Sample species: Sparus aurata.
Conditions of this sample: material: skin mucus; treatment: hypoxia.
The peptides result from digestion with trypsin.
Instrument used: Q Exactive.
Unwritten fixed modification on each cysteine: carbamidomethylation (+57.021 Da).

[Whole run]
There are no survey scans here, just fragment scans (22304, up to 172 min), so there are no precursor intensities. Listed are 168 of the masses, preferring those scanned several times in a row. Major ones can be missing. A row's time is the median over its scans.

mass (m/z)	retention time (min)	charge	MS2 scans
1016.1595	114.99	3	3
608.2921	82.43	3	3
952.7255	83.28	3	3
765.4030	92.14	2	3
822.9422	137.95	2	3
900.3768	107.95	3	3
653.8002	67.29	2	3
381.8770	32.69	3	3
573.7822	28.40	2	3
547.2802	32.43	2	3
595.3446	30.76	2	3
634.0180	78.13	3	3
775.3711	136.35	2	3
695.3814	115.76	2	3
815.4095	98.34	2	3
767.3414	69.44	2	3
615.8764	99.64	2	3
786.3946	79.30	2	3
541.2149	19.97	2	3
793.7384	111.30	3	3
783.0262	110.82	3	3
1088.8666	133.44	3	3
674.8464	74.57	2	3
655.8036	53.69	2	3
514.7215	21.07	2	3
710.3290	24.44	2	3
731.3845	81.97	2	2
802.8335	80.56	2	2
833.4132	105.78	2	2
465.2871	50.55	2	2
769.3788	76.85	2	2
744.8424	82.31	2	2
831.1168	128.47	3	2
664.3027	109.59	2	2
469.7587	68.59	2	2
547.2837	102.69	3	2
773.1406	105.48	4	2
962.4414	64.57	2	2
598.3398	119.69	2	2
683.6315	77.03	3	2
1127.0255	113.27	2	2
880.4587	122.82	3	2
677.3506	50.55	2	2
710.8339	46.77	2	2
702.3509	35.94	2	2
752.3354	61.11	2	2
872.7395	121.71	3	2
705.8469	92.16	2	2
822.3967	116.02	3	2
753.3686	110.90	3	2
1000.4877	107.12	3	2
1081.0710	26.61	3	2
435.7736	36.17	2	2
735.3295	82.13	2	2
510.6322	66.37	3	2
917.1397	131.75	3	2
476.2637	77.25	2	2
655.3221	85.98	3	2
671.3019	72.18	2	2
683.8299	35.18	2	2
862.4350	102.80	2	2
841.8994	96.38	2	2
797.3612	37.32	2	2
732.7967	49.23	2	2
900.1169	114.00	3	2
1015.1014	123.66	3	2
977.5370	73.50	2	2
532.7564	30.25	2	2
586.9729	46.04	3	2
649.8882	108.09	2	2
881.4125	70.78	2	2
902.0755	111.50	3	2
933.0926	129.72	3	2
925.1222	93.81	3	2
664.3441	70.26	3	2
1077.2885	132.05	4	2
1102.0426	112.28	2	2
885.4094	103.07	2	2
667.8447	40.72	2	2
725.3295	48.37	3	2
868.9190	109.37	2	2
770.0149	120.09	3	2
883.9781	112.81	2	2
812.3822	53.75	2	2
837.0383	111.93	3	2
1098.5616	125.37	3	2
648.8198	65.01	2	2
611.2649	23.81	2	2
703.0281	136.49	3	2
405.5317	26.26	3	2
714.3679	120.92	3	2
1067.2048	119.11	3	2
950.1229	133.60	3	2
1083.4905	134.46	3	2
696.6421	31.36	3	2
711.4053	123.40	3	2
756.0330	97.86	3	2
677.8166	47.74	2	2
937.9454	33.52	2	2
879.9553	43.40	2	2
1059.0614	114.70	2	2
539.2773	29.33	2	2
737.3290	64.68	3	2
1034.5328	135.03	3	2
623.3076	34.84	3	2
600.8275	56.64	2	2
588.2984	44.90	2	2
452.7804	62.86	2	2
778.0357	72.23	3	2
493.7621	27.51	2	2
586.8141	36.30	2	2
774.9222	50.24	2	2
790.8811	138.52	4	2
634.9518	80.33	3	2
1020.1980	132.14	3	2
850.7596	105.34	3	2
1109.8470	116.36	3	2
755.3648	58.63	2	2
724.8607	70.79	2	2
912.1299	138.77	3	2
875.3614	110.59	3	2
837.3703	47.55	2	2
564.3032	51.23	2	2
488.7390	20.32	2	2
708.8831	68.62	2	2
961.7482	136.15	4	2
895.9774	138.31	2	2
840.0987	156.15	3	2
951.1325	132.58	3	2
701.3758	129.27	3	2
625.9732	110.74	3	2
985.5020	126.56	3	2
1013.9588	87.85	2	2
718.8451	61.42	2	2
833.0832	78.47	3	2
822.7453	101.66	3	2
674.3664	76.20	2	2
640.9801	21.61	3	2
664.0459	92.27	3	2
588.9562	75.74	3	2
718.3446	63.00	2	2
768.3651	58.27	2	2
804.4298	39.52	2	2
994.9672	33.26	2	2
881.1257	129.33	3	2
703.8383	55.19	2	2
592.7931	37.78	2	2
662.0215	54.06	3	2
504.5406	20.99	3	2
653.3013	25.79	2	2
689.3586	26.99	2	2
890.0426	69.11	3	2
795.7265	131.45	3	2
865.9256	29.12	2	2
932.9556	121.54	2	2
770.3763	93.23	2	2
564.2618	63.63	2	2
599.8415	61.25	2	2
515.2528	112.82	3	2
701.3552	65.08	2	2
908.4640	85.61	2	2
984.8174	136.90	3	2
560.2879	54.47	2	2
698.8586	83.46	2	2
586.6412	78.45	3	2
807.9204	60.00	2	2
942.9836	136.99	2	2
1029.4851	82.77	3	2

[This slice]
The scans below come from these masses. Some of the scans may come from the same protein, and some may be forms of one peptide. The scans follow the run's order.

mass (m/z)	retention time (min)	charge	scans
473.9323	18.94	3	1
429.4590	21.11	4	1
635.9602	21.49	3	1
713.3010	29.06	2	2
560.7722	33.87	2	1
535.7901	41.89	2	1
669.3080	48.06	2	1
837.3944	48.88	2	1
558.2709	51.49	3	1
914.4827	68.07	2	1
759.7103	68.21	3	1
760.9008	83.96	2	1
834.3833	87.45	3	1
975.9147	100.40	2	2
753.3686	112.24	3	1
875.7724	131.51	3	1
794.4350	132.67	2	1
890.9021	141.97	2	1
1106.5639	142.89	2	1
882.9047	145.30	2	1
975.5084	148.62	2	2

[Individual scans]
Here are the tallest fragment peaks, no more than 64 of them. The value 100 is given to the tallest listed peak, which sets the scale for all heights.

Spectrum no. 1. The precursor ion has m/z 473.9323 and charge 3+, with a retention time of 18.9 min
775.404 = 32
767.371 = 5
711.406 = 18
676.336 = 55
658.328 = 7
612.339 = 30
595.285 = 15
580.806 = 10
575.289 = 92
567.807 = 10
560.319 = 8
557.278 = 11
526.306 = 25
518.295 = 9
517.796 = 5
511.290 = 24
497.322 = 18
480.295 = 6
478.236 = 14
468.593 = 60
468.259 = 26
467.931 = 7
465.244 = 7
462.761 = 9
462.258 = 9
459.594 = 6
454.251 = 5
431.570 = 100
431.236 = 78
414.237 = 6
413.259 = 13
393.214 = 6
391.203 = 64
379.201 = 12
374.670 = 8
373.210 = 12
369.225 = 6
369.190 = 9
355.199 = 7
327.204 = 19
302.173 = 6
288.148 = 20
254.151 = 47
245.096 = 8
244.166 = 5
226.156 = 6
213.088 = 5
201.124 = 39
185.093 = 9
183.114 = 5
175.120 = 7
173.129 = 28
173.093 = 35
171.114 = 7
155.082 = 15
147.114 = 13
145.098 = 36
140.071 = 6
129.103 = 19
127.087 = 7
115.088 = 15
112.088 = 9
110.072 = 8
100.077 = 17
Hits:
- (-17.03)-QTRPETARPRPK | strong, 90%
Labelled peaks: [(147.11, "y1"), (244.17, "y2"), (497.32, "y4"), (413.26, "y7^2+"), (526.31, "y9^2+"), (213.09, "b2"), (369.19, "b3"), (595.29, "b5"), (767.37, "b7"), (129.10, "y1-H2O"), (226.16, "y2-H2O"), (480.30, "y4-NH3"), (517.80, "y9-NH3^2+"), (185.09, "a2"), (467.93, "parent-H2O^3+"), (468.26, "parent-NH3^3+"), (112.09, "imm. R-NH3")]

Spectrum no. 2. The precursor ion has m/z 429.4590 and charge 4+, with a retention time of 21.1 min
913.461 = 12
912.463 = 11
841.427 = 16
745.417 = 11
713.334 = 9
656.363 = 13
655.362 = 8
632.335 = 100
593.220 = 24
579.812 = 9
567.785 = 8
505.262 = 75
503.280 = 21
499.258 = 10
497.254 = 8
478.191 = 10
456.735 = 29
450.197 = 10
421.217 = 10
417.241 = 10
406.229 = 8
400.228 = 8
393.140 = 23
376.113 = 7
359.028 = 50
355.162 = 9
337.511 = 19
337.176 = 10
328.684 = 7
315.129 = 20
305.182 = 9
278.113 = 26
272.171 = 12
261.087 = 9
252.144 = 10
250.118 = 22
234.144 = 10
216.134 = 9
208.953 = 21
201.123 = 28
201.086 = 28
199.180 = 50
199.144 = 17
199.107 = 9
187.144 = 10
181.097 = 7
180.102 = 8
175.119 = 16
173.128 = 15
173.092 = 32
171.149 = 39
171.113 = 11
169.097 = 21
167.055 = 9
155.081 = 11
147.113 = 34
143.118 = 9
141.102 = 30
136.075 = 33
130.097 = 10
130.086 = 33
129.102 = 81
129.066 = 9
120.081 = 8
Hits:
- AENYDIPAADRHQSK | very strong, 99%
Labelled peaks: [(147.11, "y1"), (234.14, "y2"), (499.26, "y4"), (655.36, "y5"), (841.43, "y7"), (421.22, "y7^2+"), (912.46, "y8"), (456.74, "y8^2+"), (505.26, "y9^2+"), (337.18, "y9^3+"), (201.09, "b2"), (315.13, "b3"), (478.19, "b4"), (593.22, "b5"), (129.10, "y1-H2O"), (130.09, "y1-NH3"), (216.13, "y2-H2O"), (173.09, "a2"), (450.20, "a4"), (355.16, "internal PAAD"), (393.14, "internal NYD"), (136.08, "imm. Y"), (913.46, "y8 M+1")]

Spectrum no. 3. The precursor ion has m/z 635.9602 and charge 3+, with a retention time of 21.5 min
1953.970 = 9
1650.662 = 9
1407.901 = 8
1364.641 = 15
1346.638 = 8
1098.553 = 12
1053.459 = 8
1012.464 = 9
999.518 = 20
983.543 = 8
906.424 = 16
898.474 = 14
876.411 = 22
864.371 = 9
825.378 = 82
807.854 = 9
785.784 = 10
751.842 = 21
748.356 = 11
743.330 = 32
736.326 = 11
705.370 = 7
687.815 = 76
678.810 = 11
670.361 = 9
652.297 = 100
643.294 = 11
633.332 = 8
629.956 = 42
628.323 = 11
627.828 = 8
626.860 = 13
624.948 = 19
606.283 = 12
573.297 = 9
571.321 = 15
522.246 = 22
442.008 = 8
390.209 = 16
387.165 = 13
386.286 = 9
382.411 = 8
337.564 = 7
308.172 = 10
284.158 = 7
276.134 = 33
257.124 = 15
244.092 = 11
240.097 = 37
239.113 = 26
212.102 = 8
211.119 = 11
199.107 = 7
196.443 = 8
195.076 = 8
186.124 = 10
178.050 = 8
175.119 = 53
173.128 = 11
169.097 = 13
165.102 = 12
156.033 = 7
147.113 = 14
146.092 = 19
Hits:
- QQFQAPARDEESESQR | very strong, 99%
Labelled peaks: [(175.12, "y1"), (390.21, "y3"), (606.28, "y5"), (864.37, "y7"), (652.30, "y11^2+"), (687.82, "y12^2+"), (751.84, "y13^2+"), (825.38, "y14^2+"), (257.12, "b2"), (643.29, "y11-H2O^2+"), (678.81, "y12-H2O^2+"), (743.33, "y13-NH3^2+"), (239.11, "b2-H2O"), (240.10, "b2-NH3"), (387.17, "b3-NH3"), (629.96, "parent-H2O^3+"), (169.10, "internal AP"), (276.13, "internal QF")]

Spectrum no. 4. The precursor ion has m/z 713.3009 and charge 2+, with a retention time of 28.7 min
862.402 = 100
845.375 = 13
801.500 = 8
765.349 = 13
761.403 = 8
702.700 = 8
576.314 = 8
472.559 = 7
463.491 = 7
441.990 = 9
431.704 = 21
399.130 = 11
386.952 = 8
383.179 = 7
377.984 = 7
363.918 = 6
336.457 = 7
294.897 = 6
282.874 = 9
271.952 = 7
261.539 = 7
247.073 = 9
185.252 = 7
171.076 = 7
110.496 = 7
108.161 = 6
Hits:
- MDSTEPPYSENR | strong, 90%
Labelled peaks: [(765.35, "y6"), (383.18, "y6^2+"), (862.40, "y7"), (431.70, "y7^2+"), (247.07, "b2"), (845.38, "y7-NH3")]

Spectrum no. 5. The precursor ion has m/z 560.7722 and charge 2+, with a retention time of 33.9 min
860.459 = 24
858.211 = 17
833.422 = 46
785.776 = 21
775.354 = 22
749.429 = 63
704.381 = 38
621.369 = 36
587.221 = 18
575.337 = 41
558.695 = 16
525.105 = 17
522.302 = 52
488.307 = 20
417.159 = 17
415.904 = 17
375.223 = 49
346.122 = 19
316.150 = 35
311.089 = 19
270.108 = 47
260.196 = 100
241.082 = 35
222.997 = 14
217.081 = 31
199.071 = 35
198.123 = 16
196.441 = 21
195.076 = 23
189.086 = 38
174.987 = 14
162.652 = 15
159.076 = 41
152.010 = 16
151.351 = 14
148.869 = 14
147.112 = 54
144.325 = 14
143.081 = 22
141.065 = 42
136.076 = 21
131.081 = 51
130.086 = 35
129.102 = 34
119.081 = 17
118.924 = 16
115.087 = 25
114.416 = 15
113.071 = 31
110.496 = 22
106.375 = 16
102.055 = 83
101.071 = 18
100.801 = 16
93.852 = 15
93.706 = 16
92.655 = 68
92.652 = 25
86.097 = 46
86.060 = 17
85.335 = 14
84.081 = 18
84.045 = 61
Hits:
- ASEEESIDLK | very strong, 99%
Labelled peaks: [(147.11, "y1"), (260.20, "y2"), (375.22, "y3"), (488.31, "y4"), (575.34, "y5"), (704.38, "y6"), (833.42, "y7"), (159.08, "b2"), (417.16, "b4"), (129.10, "y1-H2O"), (130.09, "y1-NH3"), (141.07, "b2-H2O"), (270.11, "b3-H2O"), (131.08, "a2"), (316.15, "internal SID"), (346.12, "internal SEE"), (84.05, "imm. E-H2O"), (84.08, "imm. K-NH3"), (86.10, "imm. L/I"), (102.06, "imm. E")]

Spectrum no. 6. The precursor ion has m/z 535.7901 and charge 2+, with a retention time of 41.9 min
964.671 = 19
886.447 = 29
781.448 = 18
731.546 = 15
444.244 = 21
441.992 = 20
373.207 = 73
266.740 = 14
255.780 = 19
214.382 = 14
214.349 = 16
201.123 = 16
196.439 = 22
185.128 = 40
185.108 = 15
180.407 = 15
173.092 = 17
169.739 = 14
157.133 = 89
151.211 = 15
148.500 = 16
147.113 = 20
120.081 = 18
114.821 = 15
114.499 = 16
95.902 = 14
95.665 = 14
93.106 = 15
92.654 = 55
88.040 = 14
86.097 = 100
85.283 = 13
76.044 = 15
Hits:
- ALAEELAPEK | strong, 90%
Labelled peaks: [(147.11, "y1"), (373.21, "y3"), (444.24, "y4"), (886.45, "y8"), (185.13, "b2"), (157.13, "a2"), (86.10, "imm. L/I")]

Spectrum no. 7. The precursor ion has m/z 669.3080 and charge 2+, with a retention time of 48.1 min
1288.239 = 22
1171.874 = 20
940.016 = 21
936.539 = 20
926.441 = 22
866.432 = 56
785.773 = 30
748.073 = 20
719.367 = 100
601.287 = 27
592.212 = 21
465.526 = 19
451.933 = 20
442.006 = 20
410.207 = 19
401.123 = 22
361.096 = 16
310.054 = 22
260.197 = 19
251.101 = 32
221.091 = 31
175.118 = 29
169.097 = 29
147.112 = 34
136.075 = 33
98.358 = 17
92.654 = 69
Hits: no peptide assigned

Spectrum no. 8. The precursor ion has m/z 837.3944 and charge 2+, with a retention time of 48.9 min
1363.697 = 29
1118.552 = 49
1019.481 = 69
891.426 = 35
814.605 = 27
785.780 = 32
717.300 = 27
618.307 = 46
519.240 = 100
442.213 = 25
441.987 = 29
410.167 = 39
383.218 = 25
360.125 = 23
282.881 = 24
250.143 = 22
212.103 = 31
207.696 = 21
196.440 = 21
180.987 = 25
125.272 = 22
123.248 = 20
Hits:
- DPNTQVGACIVN(+0.98)QEK | moderate, 65%
- DPNTQVGACIVNQ(+0.98)EK | very weak, 20%
Labelled peaks (top candidate): [(519.24, "y4"), (618.31, "y5"), (891.43, "y7"), (1019.48, "y9"), (1118.55, "y10"), (410.17, "b4-H2O"), (212.10, "internal PN")]

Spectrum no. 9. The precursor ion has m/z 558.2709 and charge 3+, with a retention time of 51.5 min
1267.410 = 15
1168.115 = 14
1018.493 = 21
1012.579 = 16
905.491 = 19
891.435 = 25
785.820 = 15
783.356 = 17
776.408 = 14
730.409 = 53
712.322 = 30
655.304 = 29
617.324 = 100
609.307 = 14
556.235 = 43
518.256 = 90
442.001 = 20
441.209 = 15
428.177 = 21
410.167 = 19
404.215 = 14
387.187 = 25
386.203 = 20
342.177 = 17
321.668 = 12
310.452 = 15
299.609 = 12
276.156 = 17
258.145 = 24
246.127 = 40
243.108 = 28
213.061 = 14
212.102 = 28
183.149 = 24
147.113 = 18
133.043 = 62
Hits:
- DPNTQVGACIVNQEK | very strong, 99%
Labelled peaks: [(147.11, "y1"), (276.16, "y2"), (404.22, "y3"), (518.26, "y4"), (617.32, "y5"), (730.41, "y6"), (1018.49, "y9"), (428.18, "b4"), (556.24, "b5"), (655.30, "b6"), (712.32, "b7"), (783.36, "b8"), (258.15, "y2-H2O"), (386.20, "y3-H2O"), (387.19, "y3-NH3"), (410.17, "b4-H2O"), (212.10, "internal PN"), (243.11, "internal NQ"), (342.18, "internal VNQ"), (441.21, "internal PNTQ"), (133.04, "imm. C(cam)")]

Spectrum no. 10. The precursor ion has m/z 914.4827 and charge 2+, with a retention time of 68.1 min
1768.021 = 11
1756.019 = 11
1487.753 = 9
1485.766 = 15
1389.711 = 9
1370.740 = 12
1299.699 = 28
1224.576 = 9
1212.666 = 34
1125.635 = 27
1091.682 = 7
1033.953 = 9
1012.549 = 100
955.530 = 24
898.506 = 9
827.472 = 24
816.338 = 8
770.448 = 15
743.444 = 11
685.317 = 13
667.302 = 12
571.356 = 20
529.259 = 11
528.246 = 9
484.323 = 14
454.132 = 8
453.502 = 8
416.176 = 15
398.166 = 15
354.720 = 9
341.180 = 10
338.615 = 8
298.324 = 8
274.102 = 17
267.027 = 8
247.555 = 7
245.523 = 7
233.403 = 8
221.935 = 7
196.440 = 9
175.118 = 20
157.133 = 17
Hits:
- AISADASSIGGAGAQSPVLR | very strong, 99%
Labelled peaks: [(175.12, "y1"), (484.32, "y4"), (571.36, "y5"), (770.45, "y7"), (827.47, "y8"), (898.51, "y9"), (955.53, "y10"), (1012.55, "y11"), (1125.64, "y12"), (1212.67, "y13"), (1299.70, "y14"), (1370.74, "y15"), (1485.77, "y16"), (529.26, "b6"), (685.32, "b8-H2O"), (157.13, "a2"), (274.10, "internal SAD")]

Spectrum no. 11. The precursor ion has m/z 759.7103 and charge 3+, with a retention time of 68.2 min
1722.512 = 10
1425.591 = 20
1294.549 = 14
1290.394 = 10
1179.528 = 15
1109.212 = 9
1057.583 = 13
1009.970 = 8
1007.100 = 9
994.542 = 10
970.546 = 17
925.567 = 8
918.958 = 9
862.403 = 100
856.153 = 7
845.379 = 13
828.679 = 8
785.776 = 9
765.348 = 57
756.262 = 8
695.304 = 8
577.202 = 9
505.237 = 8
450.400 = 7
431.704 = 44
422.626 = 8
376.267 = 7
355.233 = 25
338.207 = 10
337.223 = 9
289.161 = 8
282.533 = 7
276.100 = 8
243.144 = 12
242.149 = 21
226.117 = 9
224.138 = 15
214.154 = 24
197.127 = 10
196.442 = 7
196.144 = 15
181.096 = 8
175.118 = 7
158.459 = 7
Relative to scan 4, this peptide measures about 851.52 Da heavier. Shared peaks include scan 4's y6, y7 and y7^2+.
Hits:
- QLIVGVNKMDSTEPPYSENR | very strong, 99%
Labelled peaks: [(175.12, "y1"), (289.16, "y2"), (505.24, "y4"), (765.35, "y6"), (862.40, "y7"), (431.70, "y7^2+"), (1179.53, "y10"), (1294.55, "y11"), (1425.59, "y12"), (242.15, "b2"), (355.23, "b3"), (845.38, "y7-NH3"), (1009.97, "y18-NH3^2+"), (224.14, "b2-H2O"), (337.22, "b3-H2O"), (338.21, "b3-NH3"), (214.15, "a2"), (243.14, "internal NK")]

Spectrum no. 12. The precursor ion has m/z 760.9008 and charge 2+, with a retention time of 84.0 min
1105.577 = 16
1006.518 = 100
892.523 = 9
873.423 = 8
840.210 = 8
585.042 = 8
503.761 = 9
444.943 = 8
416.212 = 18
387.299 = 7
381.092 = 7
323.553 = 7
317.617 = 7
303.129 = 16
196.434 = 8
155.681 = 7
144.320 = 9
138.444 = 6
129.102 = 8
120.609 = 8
Hits:
- SSQIVPEYTVELR | strong, 90%
Labelled peaks: [(1006.52, "y8"), (503.76, "y8^2+"), (1105.58, "y9"), (303.13, "b3"), (416.21, "b4")]

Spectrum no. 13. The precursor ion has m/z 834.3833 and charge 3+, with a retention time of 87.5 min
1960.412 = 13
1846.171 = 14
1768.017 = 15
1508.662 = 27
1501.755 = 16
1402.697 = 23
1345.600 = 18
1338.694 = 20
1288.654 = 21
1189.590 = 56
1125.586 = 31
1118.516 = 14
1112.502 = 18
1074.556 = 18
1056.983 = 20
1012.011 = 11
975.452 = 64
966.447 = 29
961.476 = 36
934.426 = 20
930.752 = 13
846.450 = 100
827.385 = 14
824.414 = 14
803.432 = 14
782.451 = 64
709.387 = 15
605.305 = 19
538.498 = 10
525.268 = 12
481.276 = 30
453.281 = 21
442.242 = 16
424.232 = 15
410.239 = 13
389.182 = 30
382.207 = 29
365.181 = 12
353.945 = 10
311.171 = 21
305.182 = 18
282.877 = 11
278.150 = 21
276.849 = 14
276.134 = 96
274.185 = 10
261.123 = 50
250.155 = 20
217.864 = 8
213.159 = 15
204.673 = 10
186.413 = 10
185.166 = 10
Hits: unidentified

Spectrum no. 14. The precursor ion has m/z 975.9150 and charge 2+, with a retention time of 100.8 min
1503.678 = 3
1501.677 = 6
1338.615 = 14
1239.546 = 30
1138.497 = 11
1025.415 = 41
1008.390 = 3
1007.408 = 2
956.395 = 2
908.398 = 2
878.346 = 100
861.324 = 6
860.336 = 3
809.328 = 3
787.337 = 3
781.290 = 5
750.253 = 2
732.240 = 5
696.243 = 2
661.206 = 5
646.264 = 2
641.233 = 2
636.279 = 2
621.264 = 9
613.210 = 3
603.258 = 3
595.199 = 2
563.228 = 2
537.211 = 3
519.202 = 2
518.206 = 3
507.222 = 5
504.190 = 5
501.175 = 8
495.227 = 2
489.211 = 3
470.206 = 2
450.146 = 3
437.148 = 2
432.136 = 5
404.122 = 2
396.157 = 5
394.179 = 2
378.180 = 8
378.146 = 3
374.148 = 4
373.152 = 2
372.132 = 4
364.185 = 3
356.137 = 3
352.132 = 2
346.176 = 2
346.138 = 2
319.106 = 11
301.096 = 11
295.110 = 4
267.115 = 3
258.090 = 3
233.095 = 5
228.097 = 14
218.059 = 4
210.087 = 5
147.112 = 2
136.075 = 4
Hits:
- GCTMYVTLFPCNECAK | very strong, 99%
Labelled peaks: [(147.11, "y1"), (378.18, "y3"), (507.22, "y4"), (621.26, "y5"), (781.29, "y6"), (878.35, "y7"), (1025.42, "y8"), (1138.50, "y9"), (1239.55, "y10"), (1338.62, "y11"), (1501.68, "y12"), (218.06, "b2"), (319.11, "b3"), (450.15, "b4"), (613.21, "b5"), (489.21, "y4-H2O"), (603.26, "y5-H2O"), (860.34, "y7-H2O"), (861.32, "y7-NH3"), (1007.41, "y8-H2O"), (1008.39, "y8-NH3"), (301.10, "b3-H2O"), (432.14, "b4-H2O"), (595.20, "b5-H2O"), (908.40, "b8-H2O"), (233.10, "internal TM"), (258.09, "internal PC"), (267.12, "internal MY-CO"), (295.11, "internal MY"), (346.18, "internal YVT-H2O"), (364.19, "internal YVT"), (372.13, "internal PCN"), (378.15, "internal TMY-H2O"), (394.18, "internal MYV"), (396.16, "internal TMY"), (404.12, "internal CNE"), (495.23, "internal TMYV"), (501.18, "internal PCNE"), (519.20, "internal FPCN"), (661.21, "internal PCNEC"), (732.24, "internal PCNECA"), (136.08, "imm. Y")]

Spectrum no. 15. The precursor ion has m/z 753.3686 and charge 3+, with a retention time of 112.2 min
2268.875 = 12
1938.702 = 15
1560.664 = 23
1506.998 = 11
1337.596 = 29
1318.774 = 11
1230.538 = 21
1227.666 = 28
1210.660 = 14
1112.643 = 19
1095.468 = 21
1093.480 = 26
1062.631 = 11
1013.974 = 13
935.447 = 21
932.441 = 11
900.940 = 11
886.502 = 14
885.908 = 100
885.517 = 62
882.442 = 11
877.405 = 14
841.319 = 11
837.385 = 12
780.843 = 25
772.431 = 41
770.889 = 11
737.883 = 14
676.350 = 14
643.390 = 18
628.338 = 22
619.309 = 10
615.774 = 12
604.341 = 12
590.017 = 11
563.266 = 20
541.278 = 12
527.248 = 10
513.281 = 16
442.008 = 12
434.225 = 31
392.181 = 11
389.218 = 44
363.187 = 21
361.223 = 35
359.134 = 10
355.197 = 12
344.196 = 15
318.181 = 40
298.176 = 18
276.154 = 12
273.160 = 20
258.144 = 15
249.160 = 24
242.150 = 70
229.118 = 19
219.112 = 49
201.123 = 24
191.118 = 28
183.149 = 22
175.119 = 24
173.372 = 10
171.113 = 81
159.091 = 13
Hits:
- AVAFVPISGWHGDNMLEASEK | very strong, 99%
Labelled peaks: [(276.15, "y2"), (363.19, "y3"), (434.23, "y4"), (563.27, "y5"), (676.35, "y6"), (1093.48, "y10"), (1230.54, "y11"), (615.77, "y11^2+"), (1560.66, "y14"), (780.84, "y14^2+"), (837.39, "y15^2+"), (885.91, "y16^2+"), (935.45, "y17^2+"), (171.11, "b2"), (242.15, "b3"), (389.22, "b4"), (258.14, "y2-H2O"), (361.22, "a4"), (191.12, "internal AF-CO"), (201.12, "internal IS"), (219.11, "internal AF"), (298.18, "internal PIS"), (318.18, "internal VAF"), (344.20, "internal FVP"), (355.20, "internal PISG"), (541.28, "internal PISGW"), (159.09, "imm. W")]

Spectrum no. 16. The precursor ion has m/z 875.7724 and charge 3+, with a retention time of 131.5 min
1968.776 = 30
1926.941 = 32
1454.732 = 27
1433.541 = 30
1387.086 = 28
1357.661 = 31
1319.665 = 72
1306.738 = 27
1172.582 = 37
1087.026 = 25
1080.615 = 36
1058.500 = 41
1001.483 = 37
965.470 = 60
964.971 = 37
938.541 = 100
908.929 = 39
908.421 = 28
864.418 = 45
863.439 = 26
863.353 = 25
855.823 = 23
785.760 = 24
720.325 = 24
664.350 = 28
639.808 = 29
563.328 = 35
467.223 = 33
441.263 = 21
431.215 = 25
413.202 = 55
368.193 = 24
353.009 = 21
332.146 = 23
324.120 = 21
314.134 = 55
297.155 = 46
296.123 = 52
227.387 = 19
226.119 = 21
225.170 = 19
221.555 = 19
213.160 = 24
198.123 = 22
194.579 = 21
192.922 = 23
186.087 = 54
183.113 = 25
Hits:
- EAGQVLVLGMGDVGQLGHGEDIFQR | strong, 90%
Labelled peaks: [(563.33, "y4"), (864.42, "y7"), (1001.48, "y8"), (1058.50, "y9"), (908.42, "y17^2+"), (964.97, "y18^2+"), (1454.73, "b15"), (467.22, "b5-H2O"), (965.47, "b20-H2O^2+"), (908.93, "y17^2+ M+1")]

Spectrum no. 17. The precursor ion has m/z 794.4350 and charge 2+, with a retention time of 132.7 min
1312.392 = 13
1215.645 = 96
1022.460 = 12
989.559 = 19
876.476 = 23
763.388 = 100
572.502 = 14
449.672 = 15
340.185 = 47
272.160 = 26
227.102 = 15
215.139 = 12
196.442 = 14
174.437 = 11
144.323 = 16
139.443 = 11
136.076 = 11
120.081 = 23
Hits:
- SALTPELIPALCFR | strong, 90%
Labelled peaks: [(763.39, "y6"), (876.48, "y7"), (989.56, "y8"), (1215.65, "y10"), (272.16, "b3"), (215.14, "internal LT"), (227.10, "internal PE"), (340.19, "internal PEL"), (120.08, "imm. F")]

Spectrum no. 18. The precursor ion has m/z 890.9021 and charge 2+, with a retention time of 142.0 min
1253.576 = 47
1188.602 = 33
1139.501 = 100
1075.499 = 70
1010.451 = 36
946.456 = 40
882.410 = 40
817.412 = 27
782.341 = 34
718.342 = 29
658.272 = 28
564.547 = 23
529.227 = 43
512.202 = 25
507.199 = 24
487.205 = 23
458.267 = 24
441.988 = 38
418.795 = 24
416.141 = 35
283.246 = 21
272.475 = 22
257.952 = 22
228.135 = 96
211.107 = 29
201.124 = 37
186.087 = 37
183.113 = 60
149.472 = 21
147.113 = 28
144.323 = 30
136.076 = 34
Hits:
- INADDIEEVMEM(+15.99)LDK | weak, 50%
- INADDIEEVM(+15.99)EMLDK | very weak, 35%
Labelled peaks (top candidate): [(147.11, "y1"), (782.34, "y6"), (1010.45, "y8"), (1139.50, "y9"), (228.14, "b2"), (529.23, "b5"), (718.34, "y6-CH4SO"), (817.41, "y7-CH4SO"), (946.46, "y8-CH4SO"), (1075.50, "y9-CH4SO"), (211.11, "b2-NH3"), (512.20, "b5-NH3"), (416.14, "internal NADD"), (487.21, "internal DIEE"), (507.20, "internal VMEM(+15.99)")]

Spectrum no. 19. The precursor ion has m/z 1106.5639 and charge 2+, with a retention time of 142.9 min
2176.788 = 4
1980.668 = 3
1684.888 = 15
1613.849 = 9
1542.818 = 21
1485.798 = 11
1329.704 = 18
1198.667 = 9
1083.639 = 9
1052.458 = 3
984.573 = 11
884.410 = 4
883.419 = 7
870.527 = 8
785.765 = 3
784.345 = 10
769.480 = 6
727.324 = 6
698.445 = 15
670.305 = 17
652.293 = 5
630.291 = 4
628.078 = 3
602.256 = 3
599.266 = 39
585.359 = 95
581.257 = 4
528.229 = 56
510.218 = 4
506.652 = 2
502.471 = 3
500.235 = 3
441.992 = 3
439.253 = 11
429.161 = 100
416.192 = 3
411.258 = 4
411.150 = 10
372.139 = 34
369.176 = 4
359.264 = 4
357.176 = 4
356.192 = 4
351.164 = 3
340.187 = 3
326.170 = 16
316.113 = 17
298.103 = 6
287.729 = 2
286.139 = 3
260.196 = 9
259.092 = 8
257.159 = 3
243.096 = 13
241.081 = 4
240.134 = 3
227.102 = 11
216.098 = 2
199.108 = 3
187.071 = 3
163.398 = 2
Hits:
- (+42.01)-AEEGVAAGGVMDVNTALPEVLK | very strong, 99%
Labelled peaks: [(260.20, "y2"), (359.26, "y3"), (585.36, "y5"), (698.45, "y6"), (769.48, "y7"), (870.53, "y8"), (984.57, "y9"), (1083.64, "y10"), (1198.67, "y11"), (1329.70, "y12"), (1485.80, "y14"), (1542.82, "y15"), (1613.85, "y16"), (1684.89, "y17"), (243.10, "b2"), (372.14, "b3"), (429.16, "b4"), (528.23, "b5"), (599.27, "b6"), (670.31, "b7"), (727.32, "b8"), (784.35, "b9"), (883.42, "b10"), (411.15, "b4-H2O"), (510.22, "b5-H2O"), (581.26, "b6-H2O"), (652.29, "b7-H2O"), (500.24, "a5"), (187.07, "internal EG"), (199.11, "internal PE-CO"), (216.10, "internal NT"), (227.10, "internal PE"), (241.08, "internal EE-H2O"), (259.09, "internal EE"), (286.14, "internal EGV"), (298.10, "internal EEG-H2O"), (316.11, "internal EEG"), (326.17, "internal PEV"), (340.19, "internal LPE"), (357.18, "internal EGVA"), (439.25, "internal LPEV")]

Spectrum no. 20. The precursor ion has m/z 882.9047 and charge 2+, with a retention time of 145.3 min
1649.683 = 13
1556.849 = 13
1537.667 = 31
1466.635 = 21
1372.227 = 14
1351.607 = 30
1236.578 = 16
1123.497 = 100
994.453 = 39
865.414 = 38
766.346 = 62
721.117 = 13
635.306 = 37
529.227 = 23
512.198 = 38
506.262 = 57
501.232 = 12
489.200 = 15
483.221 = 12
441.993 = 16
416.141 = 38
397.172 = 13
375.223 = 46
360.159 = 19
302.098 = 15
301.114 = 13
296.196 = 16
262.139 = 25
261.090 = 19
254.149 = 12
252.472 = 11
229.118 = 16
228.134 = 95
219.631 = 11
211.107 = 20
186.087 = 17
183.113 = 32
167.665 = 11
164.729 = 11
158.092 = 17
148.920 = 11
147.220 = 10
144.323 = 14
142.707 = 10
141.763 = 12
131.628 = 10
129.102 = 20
Hits:
- INADDIEEVMEMLDK | very strong, 99%
Labelled peaks: [(262.14, "y2"), (375.22, "y3"), (506.26, "y4"), (635.31, "y5"), (766.35, "y6"), (865.41, "y7"), (994.45, "y8"), (1123.50, "y9"), (1236.58, "y10"), (1351.61, "y11"), (1466.64, "y12"), (1537.67, "y13"), (228.13, "b2"), (529.23, "b5"), (129.10, "y1-H2O"), (211.11, "b2-NH3"), (397.17, "b4-NH3"), (512.20, "b5-NH3"), (501.23, "a5"), (158.09, "internal NA-CO"), (186.09, "internal NA"), (229.12, "internal DI"), (261.09, "internal ME"), (301.11, "internal NAD"), (302.10, "internal ADD"), (360.16, "internal EVM"), (416.14, "internal NADD"), (489.20, "internal EEVM")]

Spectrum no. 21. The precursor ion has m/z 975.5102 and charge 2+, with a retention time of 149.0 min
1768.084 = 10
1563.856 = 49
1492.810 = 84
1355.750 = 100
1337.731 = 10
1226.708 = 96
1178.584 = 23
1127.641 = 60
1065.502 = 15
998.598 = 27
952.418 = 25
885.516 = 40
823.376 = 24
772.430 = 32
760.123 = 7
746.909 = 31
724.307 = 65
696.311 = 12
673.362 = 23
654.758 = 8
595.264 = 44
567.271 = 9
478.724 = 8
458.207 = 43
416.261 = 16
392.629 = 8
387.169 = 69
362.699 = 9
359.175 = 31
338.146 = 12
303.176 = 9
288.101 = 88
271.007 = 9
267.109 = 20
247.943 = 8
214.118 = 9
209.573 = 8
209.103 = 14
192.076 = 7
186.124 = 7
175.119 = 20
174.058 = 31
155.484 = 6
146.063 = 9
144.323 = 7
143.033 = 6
Hits:
- (+42.01)-MNVAHEVELLVQEIQR | very strong, 99%
Labelled peaks: [(175.12, "y1"), (303.18, "y2"), (416.26, "y3"), (673.36, "y5"), (772.43, "y6"), (885.52, "y7"), (998.60, "y8"), (1127.64, "y9"), (1226.71, "y10"), (1355.75, "y11"), (1492.81, "y12"), (746.91, "y12^2+"), (1563.86, "y13"), (174.06, "b1"), (288.10, "b2"), (387.17, "b3"), (458.21, "b4"), (595.26, "b5"), (724.31, "b6"), (823.38, "b7"), (952.42, "b8"), (1065.50, "b9"), (1178.58, "b10"), (1337.73, "y11-H2O"), (146.06, "a1"), (359.18, "a3"), (567.27, "a5"), (696.31, "a6"), (186.12, "internal NV-CO"), (209.10, "internal AH"), (214.12, "internal NV"), (267.11, "internal HE"), (338.15, "internal AHE")]

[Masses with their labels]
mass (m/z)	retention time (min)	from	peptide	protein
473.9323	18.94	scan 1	(-17.03)-QTRPETARPRPK	RPS10
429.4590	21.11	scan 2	AENYDIPAADRHQSK	uba7
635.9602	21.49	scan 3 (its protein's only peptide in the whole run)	QQFQAPARDEESESQR	ppp1r12c (rests on one peptide)
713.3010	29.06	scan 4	MDSTEPPYSENR	Elongation factor 1-alpha (A0A671YTW0)
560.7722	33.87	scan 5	ASEEESIDLK	Actin-related protein 2/3 complex subunit (A0A671UDP1)
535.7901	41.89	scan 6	ALAEELAPEK	a variant or close relative of Betaine-homocysteine methyltransferase (A0A671VFF0)
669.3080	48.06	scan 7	no label	-
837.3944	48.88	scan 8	DPNTQVGACIVN(+0.98)QEK (site uncertain)	Deoxycytidylate deaminase (A0A671W2G8)
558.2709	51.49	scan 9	DPNTQVGACIVNQEK	Deoxycytidylate deaminase (A0A671W2G8)
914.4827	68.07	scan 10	AISADASSIGGAGAQSPVLR	PTBP1
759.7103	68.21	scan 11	QLIVGVNKMDSTEPPYSENR	Elongation factor 1-alpha (A0A671YTW0)
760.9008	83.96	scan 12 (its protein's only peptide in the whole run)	SSQIVPEYTVELR	arhgap27l (rests on one peptide)
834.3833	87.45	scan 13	no label	-
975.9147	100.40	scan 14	GCTMYVTLFPCNECAK	Deoxycytidylate deaminase (A0A671W2G8)
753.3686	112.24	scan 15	AVAFVPISGWHGDNMLEASEK	Elongation factor 1-alpha (A0A671YTW0)
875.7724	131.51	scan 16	EAGQVLVLGMGDVGQLGHGEDIFQR	RCC1
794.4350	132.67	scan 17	SALTPELIPALCFR	FAM120C
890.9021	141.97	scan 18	INADDIEEVMEM(+15.99)LDK (site uncertain)	s100w
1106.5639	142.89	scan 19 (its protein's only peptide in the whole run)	(+42.01)-AEEGVAAGGVMDVNTALPEVLK	RPS12 (rests on one peptide)
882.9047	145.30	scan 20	INADDIEEVMEMLDK	s100w
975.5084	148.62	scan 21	(+42.01)-MNVAHEVELLVQEIQR	ABRACL

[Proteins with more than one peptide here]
- Scans 4, 11 and 15: 3 peptides of Elongation factor 1-alpha (LOC115578801, A0A671YTW0). These scans cover residues 147-166 and 187-207 of its 462 residues.
- Scans 8, 9 and 14: 2 peptides of Deoxycytidylate deaminase (LOC115581070, A0A671W2G8). These scans cover residues 17-31 and 84-99 of its 141 residues.